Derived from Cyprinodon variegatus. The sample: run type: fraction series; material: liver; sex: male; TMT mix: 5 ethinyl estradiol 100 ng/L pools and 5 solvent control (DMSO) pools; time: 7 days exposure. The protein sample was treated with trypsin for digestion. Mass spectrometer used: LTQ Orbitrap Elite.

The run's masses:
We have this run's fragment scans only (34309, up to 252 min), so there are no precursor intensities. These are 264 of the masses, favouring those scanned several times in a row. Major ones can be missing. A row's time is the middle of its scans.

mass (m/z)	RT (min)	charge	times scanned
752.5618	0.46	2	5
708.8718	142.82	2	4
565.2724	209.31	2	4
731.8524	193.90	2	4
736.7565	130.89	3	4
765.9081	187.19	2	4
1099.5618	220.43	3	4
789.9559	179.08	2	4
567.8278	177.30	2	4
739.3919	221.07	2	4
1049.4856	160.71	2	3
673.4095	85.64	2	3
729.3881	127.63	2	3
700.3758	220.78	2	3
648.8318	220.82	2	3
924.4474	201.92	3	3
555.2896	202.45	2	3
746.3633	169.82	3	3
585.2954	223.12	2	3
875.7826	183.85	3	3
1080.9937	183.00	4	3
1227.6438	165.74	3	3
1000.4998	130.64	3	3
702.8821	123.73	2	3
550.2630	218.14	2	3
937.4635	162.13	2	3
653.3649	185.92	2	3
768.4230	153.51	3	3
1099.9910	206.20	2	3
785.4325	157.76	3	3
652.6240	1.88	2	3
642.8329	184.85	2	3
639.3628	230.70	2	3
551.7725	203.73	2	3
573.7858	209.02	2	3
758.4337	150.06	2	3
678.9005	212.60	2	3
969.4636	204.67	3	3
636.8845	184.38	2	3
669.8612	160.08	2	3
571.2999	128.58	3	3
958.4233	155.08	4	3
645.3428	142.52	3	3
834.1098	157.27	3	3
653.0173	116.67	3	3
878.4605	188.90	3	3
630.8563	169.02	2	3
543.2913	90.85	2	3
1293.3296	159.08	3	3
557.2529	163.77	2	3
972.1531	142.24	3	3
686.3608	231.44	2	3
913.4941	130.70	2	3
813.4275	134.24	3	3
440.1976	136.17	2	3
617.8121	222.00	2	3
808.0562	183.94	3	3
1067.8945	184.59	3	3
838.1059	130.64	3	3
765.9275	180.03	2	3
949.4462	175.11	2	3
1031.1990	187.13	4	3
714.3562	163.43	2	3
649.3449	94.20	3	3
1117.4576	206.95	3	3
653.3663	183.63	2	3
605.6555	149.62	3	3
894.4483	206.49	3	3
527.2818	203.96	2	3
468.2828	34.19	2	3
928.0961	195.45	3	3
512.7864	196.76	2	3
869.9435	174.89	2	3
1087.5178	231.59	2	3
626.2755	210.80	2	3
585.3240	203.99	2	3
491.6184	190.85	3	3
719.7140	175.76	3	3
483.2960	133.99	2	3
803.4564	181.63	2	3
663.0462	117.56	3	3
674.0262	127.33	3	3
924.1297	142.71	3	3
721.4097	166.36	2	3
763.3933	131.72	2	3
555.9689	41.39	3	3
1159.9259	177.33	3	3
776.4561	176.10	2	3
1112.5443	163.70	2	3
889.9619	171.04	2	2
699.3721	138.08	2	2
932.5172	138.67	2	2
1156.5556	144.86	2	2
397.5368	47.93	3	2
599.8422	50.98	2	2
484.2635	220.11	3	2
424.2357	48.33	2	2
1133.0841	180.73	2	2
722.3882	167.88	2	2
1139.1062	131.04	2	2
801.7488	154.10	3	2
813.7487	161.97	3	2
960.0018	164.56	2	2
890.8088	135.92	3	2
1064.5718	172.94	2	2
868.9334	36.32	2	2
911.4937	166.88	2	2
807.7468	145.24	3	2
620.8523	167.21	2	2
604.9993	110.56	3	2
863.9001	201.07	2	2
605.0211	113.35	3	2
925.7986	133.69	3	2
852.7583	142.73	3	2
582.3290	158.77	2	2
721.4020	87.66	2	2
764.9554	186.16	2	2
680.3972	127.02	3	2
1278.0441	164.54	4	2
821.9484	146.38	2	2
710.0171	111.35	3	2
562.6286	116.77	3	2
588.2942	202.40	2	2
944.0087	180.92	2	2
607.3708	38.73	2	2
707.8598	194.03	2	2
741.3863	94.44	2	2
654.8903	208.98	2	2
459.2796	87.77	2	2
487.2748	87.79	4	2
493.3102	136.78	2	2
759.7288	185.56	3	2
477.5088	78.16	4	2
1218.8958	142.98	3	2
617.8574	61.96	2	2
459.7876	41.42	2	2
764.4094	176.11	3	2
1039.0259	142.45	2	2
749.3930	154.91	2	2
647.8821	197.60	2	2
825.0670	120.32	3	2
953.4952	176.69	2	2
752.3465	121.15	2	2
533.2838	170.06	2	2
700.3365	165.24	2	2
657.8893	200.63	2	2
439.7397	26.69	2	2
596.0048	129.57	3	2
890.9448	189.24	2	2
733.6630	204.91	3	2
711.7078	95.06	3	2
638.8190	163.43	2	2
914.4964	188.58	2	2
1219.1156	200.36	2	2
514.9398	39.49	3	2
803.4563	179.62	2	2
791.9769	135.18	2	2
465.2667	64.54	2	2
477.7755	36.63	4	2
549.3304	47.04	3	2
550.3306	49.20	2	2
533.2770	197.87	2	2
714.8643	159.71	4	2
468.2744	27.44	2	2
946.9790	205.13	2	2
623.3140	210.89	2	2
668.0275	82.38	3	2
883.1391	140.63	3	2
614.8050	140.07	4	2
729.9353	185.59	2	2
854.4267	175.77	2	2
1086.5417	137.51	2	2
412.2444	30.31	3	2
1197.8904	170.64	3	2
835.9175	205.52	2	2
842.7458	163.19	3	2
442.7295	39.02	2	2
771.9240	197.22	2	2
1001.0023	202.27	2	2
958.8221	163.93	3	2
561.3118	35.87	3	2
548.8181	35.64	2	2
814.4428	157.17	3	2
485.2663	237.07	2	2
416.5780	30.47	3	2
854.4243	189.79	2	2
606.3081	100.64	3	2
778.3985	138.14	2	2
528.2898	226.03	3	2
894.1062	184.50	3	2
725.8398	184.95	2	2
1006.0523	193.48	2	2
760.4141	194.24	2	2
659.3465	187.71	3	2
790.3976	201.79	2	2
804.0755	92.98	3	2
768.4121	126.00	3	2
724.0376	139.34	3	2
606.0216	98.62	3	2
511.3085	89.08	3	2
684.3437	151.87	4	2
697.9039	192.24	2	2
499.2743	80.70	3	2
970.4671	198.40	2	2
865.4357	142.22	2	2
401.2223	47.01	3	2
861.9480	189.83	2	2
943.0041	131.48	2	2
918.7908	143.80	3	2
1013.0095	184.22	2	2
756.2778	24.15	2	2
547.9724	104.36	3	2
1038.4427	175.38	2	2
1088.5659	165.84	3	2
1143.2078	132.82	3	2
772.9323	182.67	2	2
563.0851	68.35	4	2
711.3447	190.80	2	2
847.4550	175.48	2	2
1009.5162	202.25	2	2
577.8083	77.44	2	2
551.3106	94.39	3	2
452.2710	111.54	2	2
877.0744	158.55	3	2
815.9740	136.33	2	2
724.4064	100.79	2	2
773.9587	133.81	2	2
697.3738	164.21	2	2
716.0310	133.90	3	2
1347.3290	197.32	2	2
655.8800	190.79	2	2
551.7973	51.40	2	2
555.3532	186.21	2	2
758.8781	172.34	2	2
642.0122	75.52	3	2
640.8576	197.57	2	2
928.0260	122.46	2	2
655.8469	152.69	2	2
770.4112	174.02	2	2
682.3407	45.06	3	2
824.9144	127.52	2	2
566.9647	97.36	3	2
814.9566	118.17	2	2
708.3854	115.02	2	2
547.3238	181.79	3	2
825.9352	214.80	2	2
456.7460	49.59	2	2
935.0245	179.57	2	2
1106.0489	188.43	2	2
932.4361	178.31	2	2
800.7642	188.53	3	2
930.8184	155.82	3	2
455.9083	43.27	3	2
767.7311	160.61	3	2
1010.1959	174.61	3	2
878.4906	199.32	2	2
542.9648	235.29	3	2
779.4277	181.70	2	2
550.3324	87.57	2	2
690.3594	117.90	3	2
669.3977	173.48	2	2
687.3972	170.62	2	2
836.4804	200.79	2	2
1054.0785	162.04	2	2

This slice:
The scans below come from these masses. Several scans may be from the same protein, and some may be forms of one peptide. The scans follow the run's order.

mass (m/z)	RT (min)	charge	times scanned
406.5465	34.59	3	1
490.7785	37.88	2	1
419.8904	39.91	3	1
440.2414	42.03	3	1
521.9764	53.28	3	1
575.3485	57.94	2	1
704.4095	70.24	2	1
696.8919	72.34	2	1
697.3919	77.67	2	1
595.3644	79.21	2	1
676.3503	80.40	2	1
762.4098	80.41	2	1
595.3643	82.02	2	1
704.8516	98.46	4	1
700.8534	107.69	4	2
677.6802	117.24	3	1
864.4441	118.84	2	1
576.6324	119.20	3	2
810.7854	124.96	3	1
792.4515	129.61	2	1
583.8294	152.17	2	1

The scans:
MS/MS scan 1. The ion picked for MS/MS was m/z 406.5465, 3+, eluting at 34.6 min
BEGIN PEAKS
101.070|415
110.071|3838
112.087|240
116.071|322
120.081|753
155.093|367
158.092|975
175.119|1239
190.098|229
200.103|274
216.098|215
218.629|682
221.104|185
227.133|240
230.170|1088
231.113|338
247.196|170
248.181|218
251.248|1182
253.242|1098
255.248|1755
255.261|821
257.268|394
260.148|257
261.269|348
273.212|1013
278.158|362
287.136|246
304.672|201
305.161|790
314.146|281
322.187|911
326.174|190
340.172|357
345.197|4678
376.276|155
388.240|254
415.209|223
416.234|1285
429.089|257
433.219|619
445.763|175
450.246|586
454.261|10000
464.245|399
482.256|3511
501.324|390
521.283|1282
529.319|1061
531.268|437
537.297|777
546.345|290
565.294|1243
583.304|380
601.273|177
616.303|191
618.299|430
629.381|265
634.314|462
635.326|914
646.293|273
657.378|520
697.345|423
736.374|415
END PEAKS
Fragment ions: 101.070 immonium Q, 110.071 immonium H, 112.087 immonium R-NH3, 120.081 immonium F, 158.092 y1-NH3, 175.119 y1, 200.103 int(AQ), 216.098 int(TN), 230.170 cleaved tag, 287.136 int(TNA), 305.161 y2-NH3, 314.146 int(NAQ), 322.187 y2, 340.172 b4-H2O++, 345.197 b1, 433.219 y3-NH3, 450.246 y3, 454.261 a2, 464.245 b2-H2O, 482.256 b2, 521.283 y4, 565.294 b3-H2O, 583.304 b3, 618.299 y5-NH3, 635.326 y5, 697.345 b4, 736.374 y6
Hits:
#1 (+229.16)-DHTNAQFR (confidence 0.99)
Source protein: NADH dehydrogenase [ubiquinone] iron-sulfur protein 3, mitochondrial (A0A3Q2DSV9)

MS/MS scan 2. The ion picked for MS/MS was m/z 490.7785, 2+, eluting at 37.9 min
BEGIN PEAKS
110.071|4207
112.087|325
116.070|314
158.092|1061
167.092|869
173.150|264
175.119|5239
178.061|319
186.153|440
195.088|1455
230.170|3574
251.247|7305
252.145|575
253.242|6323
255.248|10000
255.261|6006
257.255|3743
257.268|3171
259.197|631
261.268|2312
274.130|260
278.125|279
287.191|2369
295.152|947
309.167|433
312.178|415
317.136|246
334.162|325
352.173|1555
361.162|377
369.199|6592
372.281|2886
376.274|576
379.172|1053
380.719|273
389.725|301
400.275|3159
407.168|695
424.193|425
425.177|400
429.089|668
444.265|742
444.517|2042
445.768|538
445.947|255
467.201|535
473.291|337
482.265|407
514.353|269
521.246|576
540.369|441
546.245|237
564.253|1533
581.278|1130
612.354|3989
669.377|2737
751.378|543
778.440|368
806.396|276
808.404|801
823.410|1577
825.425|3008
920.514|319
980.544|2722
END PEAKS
Fragment ions: 110.071 immonium H, 112.087 immonium R-NH3, 158.092 y1-NH3, 175.119 y1, 230.170 cleaved tag, 259.197 a1, 287.191 b1, 295.152 y2-NH3, 312.178 y2, 352.173 y3-NH3, 369.199 y3, 372.281 a2, 400.275 b2, 407.168 int(PDGH), 467.201 y4-NH3, 482.265 precursor-NH3++, 564.253 y5-NH3, 581.278 y5, 612.354 b4, 669.377 b5, 980.544 precursor
Hits:
#1 (+229.16)-GLPDGHR (confidence 0.55)
#2 (+229.16)-GIPDGHR (confidence 0.40)
Mass alone cannot separate the I and L versions.
Source protein: Catalase (A0A3Q2EEA2)

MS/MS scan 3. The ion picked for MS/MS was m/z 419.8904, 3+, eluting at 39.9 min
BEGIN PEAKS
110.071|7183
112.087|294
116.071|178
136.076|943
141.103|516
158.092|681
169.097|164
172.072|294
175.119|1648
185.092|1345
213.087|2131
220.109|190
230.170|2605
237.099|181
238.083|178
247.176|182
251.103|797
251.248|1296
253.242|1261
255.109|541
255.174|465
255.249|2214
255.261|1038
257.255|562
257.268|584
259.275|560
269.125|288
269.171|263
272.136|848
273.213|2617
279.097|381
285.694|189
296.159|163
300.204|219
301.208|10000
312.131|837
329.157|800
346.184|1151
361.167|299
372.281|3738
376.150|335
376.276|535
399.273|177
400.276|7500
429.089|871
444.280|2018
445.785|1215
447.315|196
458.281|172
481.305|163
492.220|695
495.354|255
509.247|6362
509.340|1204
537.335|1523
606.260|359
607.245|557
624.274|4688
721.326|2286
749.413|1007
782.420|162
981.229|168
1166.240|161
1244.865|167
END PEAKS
Fragment ions: 110.071 immonium H, 112.087 immonium R-NH3, 136.076 immonium Y, 158.092 y1-NH3, 172.072 int(GN), 175.119 y1, 185.092 int(PD-CO), 213.087 int(PD), 230.170 cleaved tag, 251.103 int(DY-CO), 269.171 b3++, 272.136 y2-NH3, 273.213 a1, 279.097 int(DY), 301.208 b1, 329.157 y3-NH3, 346.184 y3, 361.167 y6++, 372.281 a2, 376.150 int(PDY), 400.276 b2, 492.220 y4-NH3, 509.247 y4, 509.340 a3, 537.335 b3, 606.260 y5-H2O, 607.245 y5-NH3, 624.274 y5, 721.326 y6, 749.413 b5
Hits:
#1 (+229.16)-AVHPDYGNR (confidence 0.99)
Source protein: Catalase (A0A3Q2EEA2)

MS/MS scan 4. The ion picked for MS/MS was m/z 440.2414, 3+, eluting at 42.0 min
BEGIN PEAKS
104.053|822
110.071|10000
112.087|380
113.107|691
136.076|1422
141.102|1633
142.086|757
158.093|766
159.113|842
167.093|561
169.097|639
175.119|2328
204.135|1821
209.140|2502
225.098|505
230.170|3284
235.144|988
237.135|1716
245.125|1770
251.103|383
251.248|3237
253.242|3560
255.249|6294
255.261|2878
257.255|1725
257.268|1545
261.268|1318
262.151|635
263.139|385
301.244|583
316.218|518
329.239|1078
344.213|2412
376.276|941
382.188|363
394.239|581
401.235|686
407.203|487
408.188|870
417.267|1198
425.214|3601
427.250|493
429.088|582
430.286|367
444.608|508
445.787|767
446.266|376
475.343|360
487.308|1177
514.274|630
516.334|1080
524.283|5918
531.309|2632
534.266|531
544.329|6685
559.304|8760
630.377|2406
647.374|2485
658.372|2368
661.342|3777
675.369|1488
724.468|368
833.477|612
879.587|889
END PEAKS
Fragment ions: 110.071 immonium H, 112.087 immonium R-NH3, 136.076 immonium Y, 158.093 y1-NH3, 175.119 y1, 209.140 int(VH-CO), 230.170 cleaved tag, 235.144 int(VY-CO), 237.135 int(VH), 245.125 y2-NH3, 251.103 int(YS), 262.151 y2, 263.139 int(VY), 316.218 a1, 344.213 b1, 407.203 y3-H2O, 408.188 y3-NH3, 417.267 a2, 425.214 y3, 427.250 b2-H2O, 524.283 y4, 531.309 a3, 559.304 b3, 630.377 a4, 658.372 b4, 661.342 y5
Hits:
#1 (+229.16)-NTNVHVYSR (confidence 0.99)
Source protein: Catalase (A0A3Q2EEA2)

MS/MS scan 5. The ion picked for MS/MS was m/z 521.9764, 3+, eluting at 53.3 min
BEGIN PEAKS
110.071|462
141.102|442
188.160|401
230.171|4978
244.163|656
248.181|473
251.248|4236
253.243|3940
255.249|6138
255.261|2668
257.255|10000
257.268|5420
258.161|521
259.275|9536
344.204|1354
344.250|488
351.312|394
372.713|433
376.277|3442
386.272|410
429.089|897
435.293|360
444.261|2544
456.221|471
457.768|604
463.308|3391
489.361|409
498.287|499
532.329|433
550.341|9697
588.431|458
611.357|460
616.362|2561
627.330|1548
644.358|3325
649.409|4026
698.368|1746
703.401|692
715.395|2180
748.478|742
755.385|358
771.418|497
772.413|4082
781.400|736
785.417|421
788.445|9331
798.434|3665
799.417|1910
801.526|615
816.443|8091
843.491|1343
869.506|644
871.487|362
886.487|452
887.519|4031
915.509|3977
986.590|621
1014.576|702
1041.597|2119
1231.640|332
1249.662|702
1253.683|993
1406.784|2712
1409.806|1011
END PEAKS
Fragment ions: 230.171 cleaved tag, 258.161 b2++, 376.277 y1, 386.272 b1, 463.308 y2, 498.287 b2-NH3, 532.329 y3-H2O, 550.341 y3, 616.362 a3, 627.330 b3-NH3, 644.358 b3, 649.409 y4, 698.368 b4-NH3, 715.395 b4, 748.478 y5, 788.445 a5, 798.434 b5-H2O, 799.417 b5-NH3, 816.443 b5, 887.519 a6, 915.509 b6, 986.590 a7, 1014.576 b7
Hits:
#1 (+229.16)-REEATVVSSK(+229.16) (confidence 0.99)
Source protein: Zona pellucida sperm-binding protein 4 (A0A3Q2CVQ4)

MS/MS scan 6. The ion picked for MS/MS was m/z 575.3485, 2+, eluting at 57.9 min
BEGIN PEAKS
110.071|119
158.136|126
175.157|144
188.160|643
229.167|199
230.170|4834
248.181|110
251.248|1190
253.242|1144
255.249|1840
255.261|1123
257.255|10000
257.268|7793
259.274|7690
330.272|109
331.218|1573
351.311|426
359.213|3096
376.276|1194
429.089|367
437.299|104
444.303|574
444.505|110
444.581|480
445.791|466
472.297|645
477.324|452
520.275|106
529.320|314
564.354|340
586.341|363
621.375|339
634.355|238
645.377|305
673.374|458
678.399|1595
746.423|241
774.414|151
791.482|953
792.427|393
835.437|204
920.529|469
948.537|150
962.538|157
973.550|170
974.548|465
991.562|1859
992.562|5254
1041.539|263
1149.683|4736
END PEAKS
Fragment ions: 230.170 cleaved tag, 331.218 a1, 359.213 b1, 376.276 y1, 444.303 a2, 472.297 b2, 477.324 y2, 529.320 b3, 564.354 y3, 586.341 b4, 621.375 y4, 645.377 a5, 673.374 b5, 678.399 y5, 746.423 a6, 774.414 b6, 791.482 y6, 1149.683 precursor
Hits:
#1 (+229.16)-EIGGSTK(+229.16) (confidence 0.99)
Source protein: Zona pellucida sperm-binding protein 4 (A0A3Q2CVQ4)

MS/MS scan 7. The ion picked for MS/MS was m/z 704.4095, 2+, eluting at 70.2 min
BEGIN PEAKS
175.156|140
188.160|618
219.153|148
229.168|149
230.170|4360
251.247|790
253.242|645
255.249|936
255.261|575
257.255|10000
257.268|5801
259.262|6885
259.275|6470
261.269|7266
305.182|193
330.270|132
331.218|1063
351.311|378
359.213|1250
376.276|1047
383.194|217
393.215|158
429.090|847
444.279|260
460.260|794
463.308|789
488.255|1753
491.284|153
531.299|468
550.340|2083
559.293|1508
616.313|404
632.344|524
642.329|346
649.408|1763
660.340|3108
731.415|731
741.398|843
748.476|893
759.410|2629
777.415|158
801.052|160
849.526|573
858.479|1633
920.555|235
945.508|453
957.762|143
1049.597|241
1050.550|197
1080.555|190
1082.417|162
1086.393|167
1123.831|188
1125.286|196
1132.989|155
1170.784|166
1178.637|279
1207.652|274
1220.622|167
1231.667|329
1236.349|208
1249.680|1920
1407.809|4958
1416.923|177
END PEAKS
Relative to scan 5, this peptide measures about 156.10 Da lighter. The peaks in common include scan 5's y1, y2, y3, y4 and y5. Moved by the same mass: scan 5's b3 to 488.255 (b2 here), b4 to 559.293 (b3 here), b5 to 660.340 (b4 here), b6 to 759.410 (b5 here), b7 to 858.479 (b6 here).
Fragment ions: 230.170 cleaved tag, 331.218 a1, 359.213 b1, 376.276 y1, 460.260 a2, 463.308 y2, 488.255 b2, 531.299 a3, 550.340 y3, 559.293 b3, 632.344 a4, 642.329 b4-H2O, 649.408 y4, 660.340 b4, 731.415 a5, 741.398 b5-H2O, 748.476 y5, 759.410 b5, 849.526 y6, 858.479 b6, 920.555 y7, 945.508 b7, 1049.597 y8, 1407.809 precursor
Hits:
#1 (+229.16)-EEATVVSSK(+229.16) (confidence 0.99)
Source protein: Zona pellucida sperm-binding protein 4 (A0A3Q2CVQ4)

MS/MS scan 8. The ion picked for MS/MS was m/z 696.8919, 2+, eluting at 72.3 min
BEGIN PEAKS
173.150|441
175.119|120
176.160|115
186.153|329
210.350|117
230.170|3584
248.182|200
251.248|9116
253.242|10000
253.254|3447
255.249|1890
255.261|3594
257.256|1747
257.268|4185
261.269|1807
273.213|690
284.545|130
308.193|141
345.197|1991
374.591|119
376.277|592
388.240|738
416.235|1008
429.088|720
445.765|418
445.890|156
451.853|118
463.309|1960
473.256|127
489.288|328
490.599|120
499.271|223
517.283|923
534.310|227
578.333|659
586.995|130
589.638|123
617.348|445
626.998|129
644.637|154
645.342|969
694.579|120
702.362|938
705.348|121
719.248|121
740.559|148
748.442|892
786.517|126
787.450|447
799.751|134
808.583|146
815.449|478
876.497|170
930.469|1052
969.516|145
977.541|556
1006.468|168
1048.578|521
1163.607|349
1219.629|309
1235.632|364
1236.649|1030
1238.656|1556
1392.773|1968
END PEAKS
Fragment ions: 230.170 cleaved tag, 345.197 b1, 376.277 y1, 388.240 a2, 416.235 b2, 463.309 y2, 489.288 a3, 499.271 b3-H2O, 517.283 b3, 578.333 y3, 617.348 a4, 645.342 b4, 702.362 b5, 748.442 y5, 787.450 a6, 815.449 b6, 876.497 y6, 930.469 b7, 977.541 y7, 1048.578 y8, 1392.773 precursor
Hits:
#1 (+229.16)-DATQGLDSK(+229.16) (confidence 0.99)
Source protein: Dehydrogenase/reductase (SDR family) member 1 (A0A3Q2CI36)

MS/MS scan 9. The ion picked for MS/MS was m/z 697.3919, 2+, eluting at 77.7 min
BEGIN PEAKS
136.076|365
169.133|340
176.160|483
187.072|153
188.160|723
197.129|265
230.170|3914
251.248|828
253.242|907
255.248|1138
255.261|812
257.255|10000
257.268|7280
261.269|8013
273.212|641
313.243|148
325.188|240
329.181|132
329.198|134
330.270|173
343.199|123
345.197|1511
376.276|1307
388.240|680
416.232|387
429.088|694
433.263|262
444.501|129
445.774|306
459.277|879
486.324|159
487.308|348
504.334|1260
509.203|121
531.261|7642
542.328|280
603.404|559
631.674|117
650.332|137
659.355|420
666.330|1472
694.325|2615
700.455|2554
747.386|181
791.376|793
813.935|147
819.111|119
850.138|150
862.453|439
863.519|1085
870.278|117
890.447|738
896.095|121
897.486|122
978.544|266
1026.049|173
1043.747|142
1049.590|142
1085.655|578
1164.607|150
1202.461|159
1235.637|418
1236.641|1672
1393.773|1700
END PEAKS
Fragment ions: 136.076 immonium Y, 230.170 cleaved tag, 325.188 int(PVQ), 345.197 b1, 376.276 y1, 388.240 a2, 416.232 b2, 486.324 y2-H2O, 487.308 y2-NH3, 504.334 y2, 531.261 b3, 603.404 y3, 666.330 a4, 694.325 b4, 700.455 y4, 791.376 b5, 862.453 a6, 863.519 y5, 890.447 b6, 978.544 y6, 1049.590 y7, 1393.773 precursor
Hits:
#1 (+229.16)-DADYPVQK(+229.16) (confidence 0.99)
Source protein: Zona pellucida sperm-binding protein 4 (A0A3Q2CVQ4)

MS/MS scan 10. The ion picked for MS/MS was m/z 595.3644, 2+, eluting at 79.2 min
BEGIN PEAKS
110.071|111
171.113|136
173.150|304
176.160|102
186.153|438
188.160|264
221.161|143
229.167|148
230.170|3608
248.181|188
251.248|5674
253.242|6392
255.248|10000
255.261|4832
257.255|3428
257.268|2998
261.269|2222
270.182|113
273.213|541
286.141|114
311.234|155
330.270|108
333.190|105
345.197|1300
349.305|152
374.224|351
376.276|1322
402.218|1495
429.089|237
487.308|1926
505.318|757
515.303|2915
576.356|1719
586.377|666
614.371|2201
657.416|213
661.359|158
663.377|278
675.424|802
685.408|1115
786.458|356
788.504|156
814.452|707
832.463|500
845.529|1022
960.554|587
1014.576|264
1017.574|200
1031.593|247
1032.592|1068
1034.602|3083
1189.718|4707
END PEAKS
Fragment ions: 230.170 cleaved tag, 270.182 int(GLV), 345.197 b1, 374.224 a2, 376.276 y1, 402.218 b2, 487.308 a3, 505.318 y2, 515.303 b3, 576.356 y3, 586.377 a4, 614.371 b4, 657.416 y4-H2O, 675.424 y4, 685.408 b5, 786.458 a6, 788.504 y5, 814.452 b6, 845.529 y6, 1189.718 precursor
Hits:
#1 (+229.16)-DGLVAEK(+229.16) (confidence 0.99)
Source protein: Translationally-controlled tumor protein homolog (A0A3Q2D464)

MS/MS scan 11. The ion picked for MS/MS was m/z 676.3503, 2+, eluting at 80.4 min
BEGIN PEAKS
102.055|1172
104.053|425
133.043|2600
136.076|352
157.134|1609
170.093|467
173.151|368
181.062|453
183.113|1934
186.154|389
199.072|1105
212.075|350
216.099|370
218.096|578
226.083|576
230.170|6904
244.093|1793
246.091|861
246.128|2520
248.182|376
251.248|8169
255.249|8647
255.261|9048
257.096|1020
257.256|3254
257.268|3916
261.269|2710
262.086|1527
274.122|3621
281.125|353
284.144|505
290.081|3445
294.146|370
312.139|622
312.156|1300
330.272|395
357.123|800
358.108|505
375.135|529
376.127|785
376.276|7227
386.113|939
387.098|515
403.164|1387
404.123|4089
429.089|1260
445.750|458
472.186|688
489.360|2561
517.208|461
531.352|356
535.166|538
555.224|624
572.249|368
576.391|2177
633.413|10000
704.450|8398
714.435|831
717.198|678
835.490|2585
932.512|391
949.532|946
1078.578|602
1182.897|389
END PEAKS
Fragment ions: 102.055 immonium E, 104.053 immonium M, 133.043 immonium C(cam), 216.099 int(AGS), 230.170 cleaved tag, 246.128 a2, 274.122 b2, 357.123 int(ENM-H2O), 375.135 int(ENM), 376.276 y1, 386.113 int(C(+57.02)EN-H2O), 403.164 b3, 404.123 int(C(+57.02)EN), 489.360 y2, 517.208 b4, 535.166 int(C(+57.02)ENM), 576.391 y3, 633.413 y4, 704.450 y5, 835.490 y6, 932.512 y7-NH3, 949.532 y7, 1078.578 y8
Hits:
#1 LC(+57.02)ENMAGSLK(+229.16) (confidence 0.99)
Source protein: Catalase (A0A3Q2EEA2)

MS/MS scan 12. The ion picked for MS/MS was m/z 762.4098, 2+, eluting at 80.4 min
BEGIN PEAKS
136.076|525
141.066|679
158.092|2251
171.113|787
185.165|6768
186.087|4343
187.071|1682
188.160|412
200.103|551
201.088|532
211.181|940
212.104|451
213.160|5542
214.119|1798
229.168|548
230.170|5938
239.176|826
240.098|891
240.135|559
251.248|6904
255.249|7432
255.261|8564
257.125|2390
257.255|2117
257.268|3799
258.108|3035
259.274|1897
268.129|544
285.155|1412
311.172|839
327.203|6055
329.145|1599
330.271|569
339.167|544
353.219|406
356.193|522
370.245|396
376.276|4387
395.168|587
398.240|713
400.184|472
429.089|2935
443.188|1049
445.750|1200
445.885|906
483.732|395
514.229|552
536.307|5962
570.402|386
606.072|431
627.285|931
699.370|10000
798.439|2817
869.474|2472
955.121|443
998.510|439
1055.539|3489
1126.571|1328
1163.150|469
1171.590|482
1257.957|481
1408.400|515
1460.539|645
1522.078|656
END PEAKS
Fragment ions: 136.076 immonium Y, 185.165 a2, 200.103 int(AAG), 213.160 b2, 230.170 cleaved tag, 240.098 int(AGE-H2O), 257.125 int(NAA), 258.108 int(AGE), 285.155 int(VNA), 327.203 b3, 329.145 int(AAGE), 356.193 int(VNAA), 370.245 a4, 376.276 y1, 398.240 b4, 536.307 y2, 699.370 y3, 798.439 y4, 869.474 y5, 998.510 y6, 1055.539 y7, 1126.571 y8
Hits:
#1 LVNAAGEAVYC(+57.02)K(+229.16) (confidence 0.99)
Source protein: Catalase (A0A3Q2EEA2)

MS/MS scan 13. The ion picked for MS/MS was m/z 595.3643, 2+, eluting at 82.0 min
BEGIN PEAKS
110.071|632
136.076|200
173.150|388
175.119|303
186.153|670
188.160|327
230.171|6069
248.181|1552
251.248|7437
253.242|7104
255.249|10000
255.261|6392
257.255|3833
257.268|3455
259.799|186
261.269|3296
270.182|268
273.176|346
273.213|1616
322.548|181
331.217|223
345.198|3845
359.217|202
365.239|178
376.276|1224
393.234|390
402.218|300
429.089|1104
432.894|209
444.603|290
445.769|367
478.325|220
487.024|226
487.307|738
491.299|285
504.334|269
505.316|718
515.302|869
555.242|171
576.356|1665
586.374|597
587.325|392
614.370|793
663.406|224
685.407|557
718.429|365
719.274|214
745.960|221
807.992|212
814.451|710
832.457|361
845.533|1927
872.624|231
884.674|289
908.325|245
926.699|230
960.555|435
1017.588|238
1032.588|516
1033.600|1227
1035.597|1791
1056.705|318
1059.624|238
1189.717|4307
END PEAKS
Same precursor as scan 10, but 3 min later. Shared peaks include scan 10's b3, b4, b5, b6, y1, y2, y3 and y6.
Fragment ions: 230.171 cleaved tag, 345.198 b1, 376.276 y1, 402.218 b2, 487.307 a3, 505.316 y2, 515.302 b3, 576.356 y3, 586.374 a4, 614.370 b4, 685.407 b5, 814.451 b6, 845.533 y6, 1189.717 precursor
Hits:
#1 (+229.16)-DGLVAEK(+229.16) (confidence 0.98)
Source protein: Translationally-controlled tumor protein homolog (A0A3Q2D464)

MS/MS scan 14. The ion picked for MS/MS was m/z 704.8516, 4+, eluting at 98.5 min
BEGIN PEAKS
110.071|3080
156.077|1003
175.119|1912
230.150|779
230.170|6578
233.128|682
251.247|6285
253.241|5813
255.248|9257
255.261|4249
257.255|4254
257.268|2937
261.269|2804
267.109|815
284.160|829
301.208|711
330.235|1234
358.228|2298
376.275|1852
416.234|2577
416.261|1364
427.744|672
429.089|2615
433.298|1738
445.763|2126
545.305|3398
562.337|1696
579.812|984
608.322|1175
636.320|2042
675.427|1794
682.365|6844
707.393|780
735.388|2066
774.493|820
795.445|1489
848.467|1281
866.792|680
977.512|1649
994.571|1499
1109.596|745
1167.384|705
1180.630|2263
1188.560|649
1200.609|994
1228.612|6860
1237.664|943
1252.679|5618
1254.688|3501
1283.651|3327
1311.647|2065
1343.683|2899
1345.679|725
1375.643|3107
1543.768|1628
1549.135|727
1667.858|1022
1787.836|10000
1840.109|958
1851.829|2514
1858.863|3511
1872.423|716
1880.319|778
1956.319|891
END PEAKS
Fragment ions: 110.071 immonium H, 175.119 y1, 230.170 cleaved tag, 284.160 int(PSV), 330.235 a1, 358.228 b1, 416.261 y3, 545.305 y4, 682.365 y5, 795.445 y6, 1200.609 a9, 1228.612 b9, 1311.647 b10-CH4SO, 1375.643 b10, 1787.836 b14-CH4SO, 1851.829 b14, 1858.863 b15-CH4SO
Hits:
#1 (+229.16)-QPSVSDRDNM(+15.99)PYTDAVIHEIQR (confidence 0.90)
Source protein: Cytochrome P450 2J2-like (A0A3Q2CA23)

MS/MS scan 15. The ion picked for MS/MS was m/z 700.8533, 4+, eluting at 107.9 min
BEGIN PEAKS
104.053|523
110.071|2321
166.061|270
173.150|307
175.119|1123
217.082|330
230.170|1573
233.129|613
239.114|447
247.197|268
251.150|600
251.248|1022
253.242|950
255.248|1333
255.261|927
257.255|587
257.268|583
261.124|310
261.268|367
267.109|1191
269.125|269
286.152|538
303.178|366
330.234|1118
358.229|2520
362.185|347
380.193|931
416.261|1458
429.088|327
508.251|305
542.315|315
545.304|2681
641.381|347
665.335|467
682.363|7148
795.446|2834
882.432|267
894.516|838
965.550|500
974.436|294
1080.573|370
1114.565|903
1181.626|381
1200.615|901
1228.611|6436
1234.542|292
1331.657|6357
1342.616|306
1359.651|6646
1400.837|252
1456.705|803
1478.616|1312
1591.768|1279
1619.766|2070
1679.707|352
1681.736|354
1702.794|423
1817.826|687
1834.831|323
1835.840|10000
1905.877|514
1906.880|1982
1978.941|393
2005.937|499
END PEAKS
Compared with scan 14, this peptide measures about 15.99 Da lighter. Shared peaks include scan 14's b1, b9, y1, y3, y4, y5 and y6. Moved by the same mass: that scan's b10 to 1359.651, b14 to 1835.840.
Fragment ions: 104.053 immonium M, 110.071 immonium H, 175.119 y1, 217.082 int(TD), 230.170 cleaved tag, 233.129 int(PY-CO), 239.114 int(HE-CO), 251.150 int(IH), 261.124 int(PY), 267.109 int(HE), 286.152 y2-NH3, 303.178 y2, 330.234 a1, 358.229 b1, 362.185 int(IHE-H2O), 380.193 int(IHE), 416.261 y3, 508.251 int(HEIQ), 542.315 b3, 545.304 y4, 641.381 b4, 665.335 y5-NH3, 682.363 y5, 795.446 y6, 894.516 y7, 965.550 y8, 1080.573 y9, 1114.565 b8, 1181.626 y10, 1200.615 a9, 1228.611 b9, 1331.657 a10, 1342.616 b10-NH3, 1359.651 b10, 1456.705 b11, 1591.768 a12, 1619.766 b12, 1702.794 b13-H2O, 1817.826 b14-H2O, 1835.840 b14, 1906.880 b15, 2005.937 b16
Hits:
#1 (+229.16)-QPSVSDRDNMPYTDAVIHEIQR (confidence 0.99)
Source protein: Cytochrome P450 2J2-like (A0A3Q2CA23)

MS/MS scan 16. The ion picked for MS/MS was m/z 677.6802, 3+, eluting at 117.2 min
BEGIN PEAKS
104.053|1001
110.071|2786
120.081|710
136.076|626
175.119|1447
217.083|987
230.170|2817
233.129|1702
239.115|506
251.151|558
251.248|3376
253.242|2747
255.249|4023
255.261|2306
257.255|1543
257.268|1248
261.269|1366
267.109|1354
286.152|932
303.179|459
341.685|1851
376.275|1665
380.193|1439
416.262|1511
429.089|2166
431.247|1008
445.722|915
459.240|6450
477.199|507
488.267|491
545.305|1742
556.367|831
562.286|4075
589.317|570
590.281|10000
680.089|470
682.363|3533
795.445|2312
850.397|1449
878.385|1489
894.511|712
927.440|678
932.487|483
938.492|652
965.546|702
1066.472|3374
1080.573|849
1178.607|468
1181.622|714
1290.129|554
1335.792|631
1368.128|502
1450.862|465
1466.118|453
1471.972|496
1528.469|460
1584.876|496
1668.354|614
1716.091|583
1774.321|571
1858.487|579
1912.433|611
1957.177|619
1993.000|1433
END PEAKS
Against scan 15, the neutral mass is about 769.37 Da lighter. Shared peaks include that scan's y3, y4, y5, y6, y7, y8, y9 and y10. Moved by the same mass: that scan's b9 to 459.240 (b2 here), b10 to 590.281 (b3 here), b12 to 850.397 (b5 here), b14 to 1066.472 (b7 here).
Fragment ions: 104.053 immonium M, 110.071 immonium H, 136.076 immonium Y, 175.119 y1, 217.083 int(TD), 230.170 cleaved tag, 239.115 int(HE-CO), 251.151 int(IH), 267.109 int(HE), 286.152 y2-NH3, 303.179 y2, 341.685 y5++, 380.193 int(IHE), 416.262 y3, 431.247 a2, 459.240 b2, 477.199 int(PYTD), 545.305 y4, 562.286 a3, 590.281 b3, 682.363 y5, 795.445 y6, 850.397 b5, 894.511 y7, 965.546 y8, 1066.472 b7, 1080.573 y9, 1181.622 y10
Hits:
#1 (+229.16)-DNMPYTDAVIHEIQR (confidence 0.99)
Source protein: Cytochrome P450 2J2-like (A0A3Q2CA23)
Apparently also in the isolation window: (+229.16)-GSNTC(+57.02)ELIFEDC(+57.02)K(+229.16)/3 at m/z 677.67, with 376.275 y1, 488.267 b3, 589.317 b4, 878.385 b6, 927.440 y5

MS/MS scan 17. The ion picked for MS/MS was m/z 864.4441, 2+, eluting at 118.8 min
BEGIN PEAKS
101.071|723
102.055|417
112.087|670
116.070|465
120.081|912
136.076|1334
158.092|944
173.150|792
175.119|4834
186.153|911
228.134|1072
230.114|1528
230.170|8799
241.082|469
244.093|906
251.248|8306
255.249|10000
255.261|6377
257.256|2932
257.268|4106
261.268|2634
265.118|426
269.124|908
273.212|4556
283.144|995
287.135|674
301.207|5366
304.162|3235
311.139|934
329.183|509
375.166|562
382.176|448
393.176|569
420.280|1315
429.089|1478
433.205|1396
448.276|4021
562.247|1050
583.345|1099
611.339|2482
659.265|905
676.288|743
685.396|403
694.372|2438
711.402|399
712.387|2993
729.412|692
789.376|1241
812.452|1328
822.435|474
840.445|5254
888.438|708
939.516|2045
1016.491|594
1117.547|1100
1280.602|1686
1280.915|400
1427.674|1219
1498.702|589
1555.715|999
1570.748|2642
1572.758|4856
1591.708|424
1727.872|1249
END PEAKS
Fragment ions: 101.071 immonium Q, 102.055 immonium E, 112.087 immonium R-NH3, 120.081 immonium F, 136.076 immonium Y, 158.092 y1-NH3, 175.119 y1, 228.134 int(QV), 230.114 int(TQ), 230.170 cleaved tag, 244.093 int(NE), 265.118 int(YT), 273.212 a1, 283.144 int(FY-CO), 287.135 y2-NH3, 301.207 b1, 304.162 y2, 311.139 int(FY), 329.183 int(TQV), 375.166 int(YTQ-H2O), 393.176 int(YTQ), 420.280 a2, 433.205 y3, 448.276 b2, 562.247 y4, 583.345 a3, 611.339 b3, 659.265 y5-NH3, 676.288 y5, 694.372 b4-H2O, 712.387 b4, 789.376 y6, 812.452 a5, 822.435 b5-H2O, 840.445 b5, 888.438 y7, 939.516 b6, 1117.547 y9, 1280.602 y10, 1427.674 y11, 1727.872 precursor
Hits:
#1 (+229.16)-AFYTQVLNEEER (confidence 0.99)
Source protein: Catalase (A0A3Q2EEA2)

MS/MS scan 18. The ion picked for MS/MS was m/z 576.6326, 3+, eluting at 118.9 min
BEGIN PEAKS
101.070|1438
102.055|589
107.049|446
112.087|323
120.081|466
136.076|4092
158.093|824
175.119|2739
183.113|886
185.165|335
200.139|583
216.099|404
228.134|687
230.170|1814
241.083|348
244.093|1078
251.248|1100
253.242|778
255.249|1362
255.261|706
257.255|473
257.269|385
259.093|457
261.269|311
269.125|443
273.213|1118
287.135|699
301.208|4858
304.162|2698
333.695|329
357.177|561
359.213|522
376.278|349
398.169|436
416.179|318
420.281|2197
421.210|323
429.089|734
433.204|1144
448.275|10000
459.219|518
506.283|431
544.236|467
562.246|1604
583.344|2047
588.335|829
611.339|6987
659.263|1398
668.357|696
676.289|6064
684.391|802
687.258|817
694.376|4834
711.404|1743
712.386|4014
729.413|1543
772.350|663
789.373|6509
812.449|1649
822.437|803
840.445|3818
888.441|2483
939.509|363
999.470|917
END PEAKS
The same neutral mass as scan 17, at another charge and at about the same time. Recurring here: scan 17's b6, y1, y2, y3, y4, y5, y6 and y7.
Fragment ions: 101.070 immonium Q, 102.055 immonium E, 112.087 immonium R-NH3, 120.081 immonium F, 136.076 immonium Y, 158.093 y1-NH3, 175.119 y1, 200.139 int(QV-CO), 216.099 int(NE-CO), 228.134 int(QV), 230.170 cleaved tag, 241.083 int(EE-H2O), 244.093 int(NE), 259.093 int(EE), 273.213 a1, 287.135 y2-NH3, 301.208 b1, 304.162 y2, 357.177 int(LNE), 416.179 y3-NH3, 420.281 a2, 433.204 y3, 448.275 b2, 544.236 y4-H2O, 562.246 y4, 583.344 a3, 611.339 b3, 659.263 y5-NH3, 676.289 y5, 684.391 a4, 694.376 b4-H2O, 712.386 b4, 772.350 y6-NH3, 789.373 y6, 812.449 a5, 822.437 b5-H2O, 840.445 b5, 888.441 y7, 939.509 b6, 999.470 y8-NH3
Hits:
#1 (+229.16)-AFYTQVLNEEER (confidence 0.99)
Source protein: Catalase (A0A3Q2EEA2)

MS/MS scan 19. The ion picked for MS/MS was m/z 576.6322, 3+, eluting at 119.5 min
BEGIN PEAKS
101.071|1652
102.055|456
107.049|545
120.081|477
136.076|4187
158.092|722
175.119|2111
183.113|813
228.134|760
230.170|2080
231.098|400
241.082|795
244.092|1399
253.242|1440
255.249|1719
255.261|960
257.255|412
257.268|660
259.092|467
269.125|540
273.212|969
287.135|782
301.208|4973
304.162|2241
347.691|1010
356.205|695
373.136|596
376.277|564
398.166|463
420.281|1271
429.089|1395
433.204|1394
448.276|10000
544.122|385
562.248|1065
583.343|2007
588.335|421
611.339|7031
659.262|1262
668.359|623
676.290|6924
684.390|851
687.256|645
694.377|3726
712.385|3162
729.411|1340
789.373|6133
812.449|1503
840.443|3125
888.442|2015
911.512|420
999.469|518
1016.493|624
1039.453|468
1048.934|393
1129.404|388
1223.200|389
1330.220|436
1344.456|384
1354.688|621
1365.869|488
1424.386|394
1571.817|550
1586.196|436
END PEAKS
Same neutral mass as scan 17, in a different charge state. The peaks in common include scan 17's b5, y1, y2, y3, y4, y5, y6 and y7.
Fragment ions: 101.071 immonium Q, 102.055 immonium E, 120.081 immonium F, 136.076 immonium Y, 158.092 y1-NH3, 175.119 y1, 228.134 int(QV), 230.170 cleaved tag, 231.098 int(EE-CO), 241.082 int(EE-H2O), 244.092 int(NE), 259.092 int(EE), 273.212 a1, 287.135 y2-NH3, 301.208 b1, 304.162 y2, 373.136 int(NEE), 420.281 a2, 433.204 y3, 448.276 b2, 562.248 y4, 583.343 a3, 611.339 b3, 659.262 y5-NH3, 676.290 y5, 684.390 a4, 694.377 b4-H2O, 712.385 b4, 789.373 y6, 812.449 a5, 840.443 b5, 888.442 y7, 999.469 y8-NH3, 1016.493 y8
Hits:
#1 (+229.16)-AFYTQVLNEEER (confidence 0.99)
Source protein: Catalase (A0A3Q2EEA2)

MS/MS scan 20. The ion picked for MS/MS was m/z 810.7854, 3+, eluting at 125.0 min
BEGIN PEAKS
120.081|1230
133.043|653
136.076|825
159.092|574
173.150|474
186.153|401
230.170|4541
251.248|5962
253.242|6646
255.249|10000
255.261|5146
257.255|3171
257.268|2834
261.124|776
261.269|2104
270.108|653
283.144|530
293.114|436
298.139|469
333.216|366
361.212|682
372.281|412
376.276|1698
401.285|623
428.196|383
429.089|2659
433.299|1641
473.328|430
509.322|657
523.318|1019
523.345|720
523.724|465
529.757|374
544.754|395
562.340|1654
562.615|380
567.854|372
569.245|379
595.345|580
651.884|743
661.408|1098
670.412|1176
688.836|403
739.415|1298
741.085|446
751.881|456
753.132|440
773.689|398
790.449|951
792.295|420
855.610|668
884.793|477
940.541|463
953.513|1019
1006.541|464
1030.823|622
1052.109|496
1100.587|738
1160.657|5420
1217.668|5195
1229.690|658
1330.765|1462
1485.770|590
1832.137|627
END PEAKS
Fragment ions: 120.081 immonium F, 136.076 immonium Y, 230.170 cleaved tag, 376.276 y1, 433.299 y2, 523.318 b5++, 562.340 y3, 661.408 y4, 739.415 b9++, 790.449 y5, 953.513 y6, 1100.587 y7, 1160.657 b6, 1217.668 b7, 1330.765 b8
Hits:
#1 (+229.16)-IK(+229.16)ESEN(+0.98)GIFYEVEGK(+229.16) (confidence 0.99)
Source protein: Translationally-controlled tumor protein homolog (A0A3Q2D464)

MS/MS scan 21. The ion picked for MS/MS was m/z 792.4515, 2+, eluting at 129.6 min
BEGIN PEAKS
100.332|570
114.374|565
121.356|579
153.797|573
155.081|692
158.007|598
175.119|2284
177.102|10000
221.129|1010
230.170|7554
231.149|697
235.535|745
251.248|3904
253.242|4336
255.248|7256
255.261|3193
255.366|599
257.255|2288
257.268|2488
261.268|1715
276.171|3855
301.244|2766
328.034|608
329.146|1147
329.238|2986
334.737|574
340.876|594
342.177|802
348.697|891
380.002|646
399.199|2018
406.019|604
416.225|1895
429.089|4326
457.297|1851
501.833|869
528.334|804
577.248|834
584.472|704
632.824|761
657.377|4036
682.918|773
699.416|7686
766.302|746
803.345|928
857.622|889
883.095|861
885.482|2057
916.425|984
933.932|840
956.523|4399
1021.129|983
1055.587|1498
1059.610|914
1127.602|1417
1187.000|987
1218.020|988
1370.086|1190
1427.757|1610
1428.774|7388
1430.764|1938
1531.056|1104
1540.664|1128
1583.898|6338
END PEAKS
Fragment ions: 175.119 y1, 230.170 cleaved tag, 301.244 a1, 329.146 int(QAE), 329.238 b1, 342.177 y3-NH3, 399.199 y4-NH3, 416.225 y4, 457.297 b2, 528.334 b3, 657.377 b4, 699.416 y7, 885.482 b6, 956.523 b7, 1055.587 b8, 1127.602 y11, 1583.898 precursor
Hits:
#1 (+229.16)-VQAEIDAVIGPSR (confidence 0.99)
Source protein: Cytochrome P450 2J2-like (A0A3Q2CA23)

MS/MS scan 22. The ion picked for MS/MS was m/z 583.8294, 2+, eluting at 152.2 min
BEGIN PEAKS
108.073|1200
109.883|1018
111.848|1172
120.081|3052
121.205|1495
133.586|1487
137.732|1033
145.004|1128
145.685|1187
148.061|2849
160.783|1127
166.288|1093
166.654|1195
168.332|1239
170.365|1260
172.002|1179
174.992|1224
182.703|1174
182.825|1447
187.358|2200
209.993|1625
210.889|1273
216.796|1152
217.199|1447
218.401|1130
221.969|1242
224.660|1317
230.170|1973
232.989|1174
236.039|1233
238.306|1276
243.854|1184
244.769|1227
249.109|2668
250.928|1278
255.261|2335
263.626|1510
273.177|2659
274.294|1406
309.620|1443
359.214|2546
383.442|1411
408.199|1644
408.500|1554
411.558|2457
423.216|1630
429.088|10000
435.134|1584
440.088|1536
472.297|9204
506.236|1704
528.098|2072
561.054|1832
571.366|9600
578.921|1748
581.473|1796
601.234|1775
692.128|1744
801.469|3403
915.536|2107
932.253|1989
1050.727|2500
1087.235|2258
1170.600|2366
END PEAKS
Fragment ions: 120.081 immonium F, 148.061 y1, 230.170 cleaved tag, 249.109 y2, 359.214 b1, 472.297 b2, 571.366 b3, 801.469 b5-H2O
Hits:
#1 (+229.16)-ELVFTVTE (confidence 0.98)
Source protein: Zona pellucida sperm-binding protein 4 (A0A3Q2CVQ4)

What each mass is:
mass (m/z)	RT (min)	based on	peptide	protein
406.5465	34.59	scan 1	(+229.16)-DHTNAQFR	NADH dehydrogenase [ubiquinone] iron-sulfur protein 3, mitochondrial (A0A3Q2DSV9)
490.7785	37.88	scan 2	(+229.16)-GLPDGHR (I or L uncertain)	Catalase (A0A3Q2EEA2)
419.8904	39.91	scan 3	(+229.16)-AVHPDYGNR	Catalase (A0A3Q2EEA2)
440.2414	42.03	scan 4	(+229.16)-NTNVHVYSR	Catalase (A0A3Q2EEA2)
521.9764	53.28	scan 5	(+229.16)-REEATVVSSK(+229.16)	Zona pellucida sperm-binding protein 4 (A0A3Q2CVQ4)
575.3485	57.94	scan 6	(+229.16)-EIGGSTK(+229.16)	Zona pellucida sperm-binding protein 4 (A0A3Q2CVQ4)
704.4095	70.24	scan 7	(+229.16)-EEATVVSSK(+229.16)	Zona pellucida sperm-binding protein 4 (A0A3Q2CVQ4)
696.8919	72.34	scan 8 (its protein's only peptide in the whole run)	(+229.16)-DATQGLDSK(+229.16)	Dehydrogenase/reductase (SDR family) member 1 (A0A3Q2CI36) (rests on one peptide)
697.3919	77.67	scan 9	(+229.16)-DADYPVQK(+229.16)	Zona pellucida sperm-binding protein 4 (A0A3Q2CVQ4)
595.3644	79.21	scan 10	(+229.16)-DGLVAEK(+229.16)	Translationally-controlled tumor protein homolog (A0A3Q2D464)
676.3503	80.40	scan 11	LC(+57.02)ENMAGSLK(+229.16)	Catalase (A0A3Q2EEA2)
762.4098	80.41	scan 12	LVNAAGEAVYC(+57.02)K(+229.16)	Catalase (A0A3Q2EEA2)
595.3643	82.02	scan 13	(+229.16)-DGLVAEK(+229.16)	Translationally-controlled tumor protein homolog (A0A3Q2D464)
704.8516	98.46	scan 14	(+229.16)-QPSVSDRDNM(+15.99)PYTDAVIHEIQR	Cytochrome P450 2J2-like (A0A3Q2CA23)
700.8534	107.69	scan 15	(+229.16)-QPSVSDRDNMPYTDAVIHEIQR	Cytochrome P450 2J2-like (A0A3Q2CA23)
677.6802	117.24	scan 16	(+229.16)-DNMPYTDAVIHEIQR	Cytochrome P450 2J2-like (A0A3Q2CA23)
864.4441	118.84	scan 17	(+229.16)-AFYTQVLNEEER	Catalase (A0A3Q2EEA2)
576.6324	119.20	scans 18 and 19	(+229.16)-AFYTQVLNEEER	Catalase (A0A3Q2EEA2)
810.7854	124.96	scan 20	(+229.16)-IK(+229.16)ESEN(+0.98)GIFYEVEGK(+229.16)	Translationally-controlled tumor protein homolog (A0A3Q2D464)
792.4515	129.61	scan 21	(+229.16)-VQAEIDAVIGPSR	Cytochrome P450 2J2-like (A0A3Q2CA23)
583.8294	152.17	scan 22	(+229.16)-ELVFTVTE	Zona pellucida sperm-binding protein 4 (A0A3Q2CVQ4)

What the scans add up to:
- Scans 2, 3, 4, 11, 12, 17, 18 and 19: 6 peptides of Catalase (A0A3Q2EEA2). These scans cover residues 204-210, 222-233, 445-456, 459-468, 484-492 and 507-515 of its 527 residues.
- Scans 5, 6, 7, 9 and 22: 5 peptides of Zona pellucida sperm-binding protein 4 (A0A3Q2CVQ4). These scans cover residues 335-342, 478-484 and 488-505 of its 505 residues.
- Scans 10, 13 and 20: 2 peptides of Translationally-controlled tumor protein homolog (A0A3Q2D464). These scans cover residues 20-34 and 163-169 of its 170 residues.
- Scans 14, 15, 16 and 21: 3 peptides of Cytochrome P450 2J2-like (A0A3Q2CA23). These scans cover residues 333-367 of its 498 residues.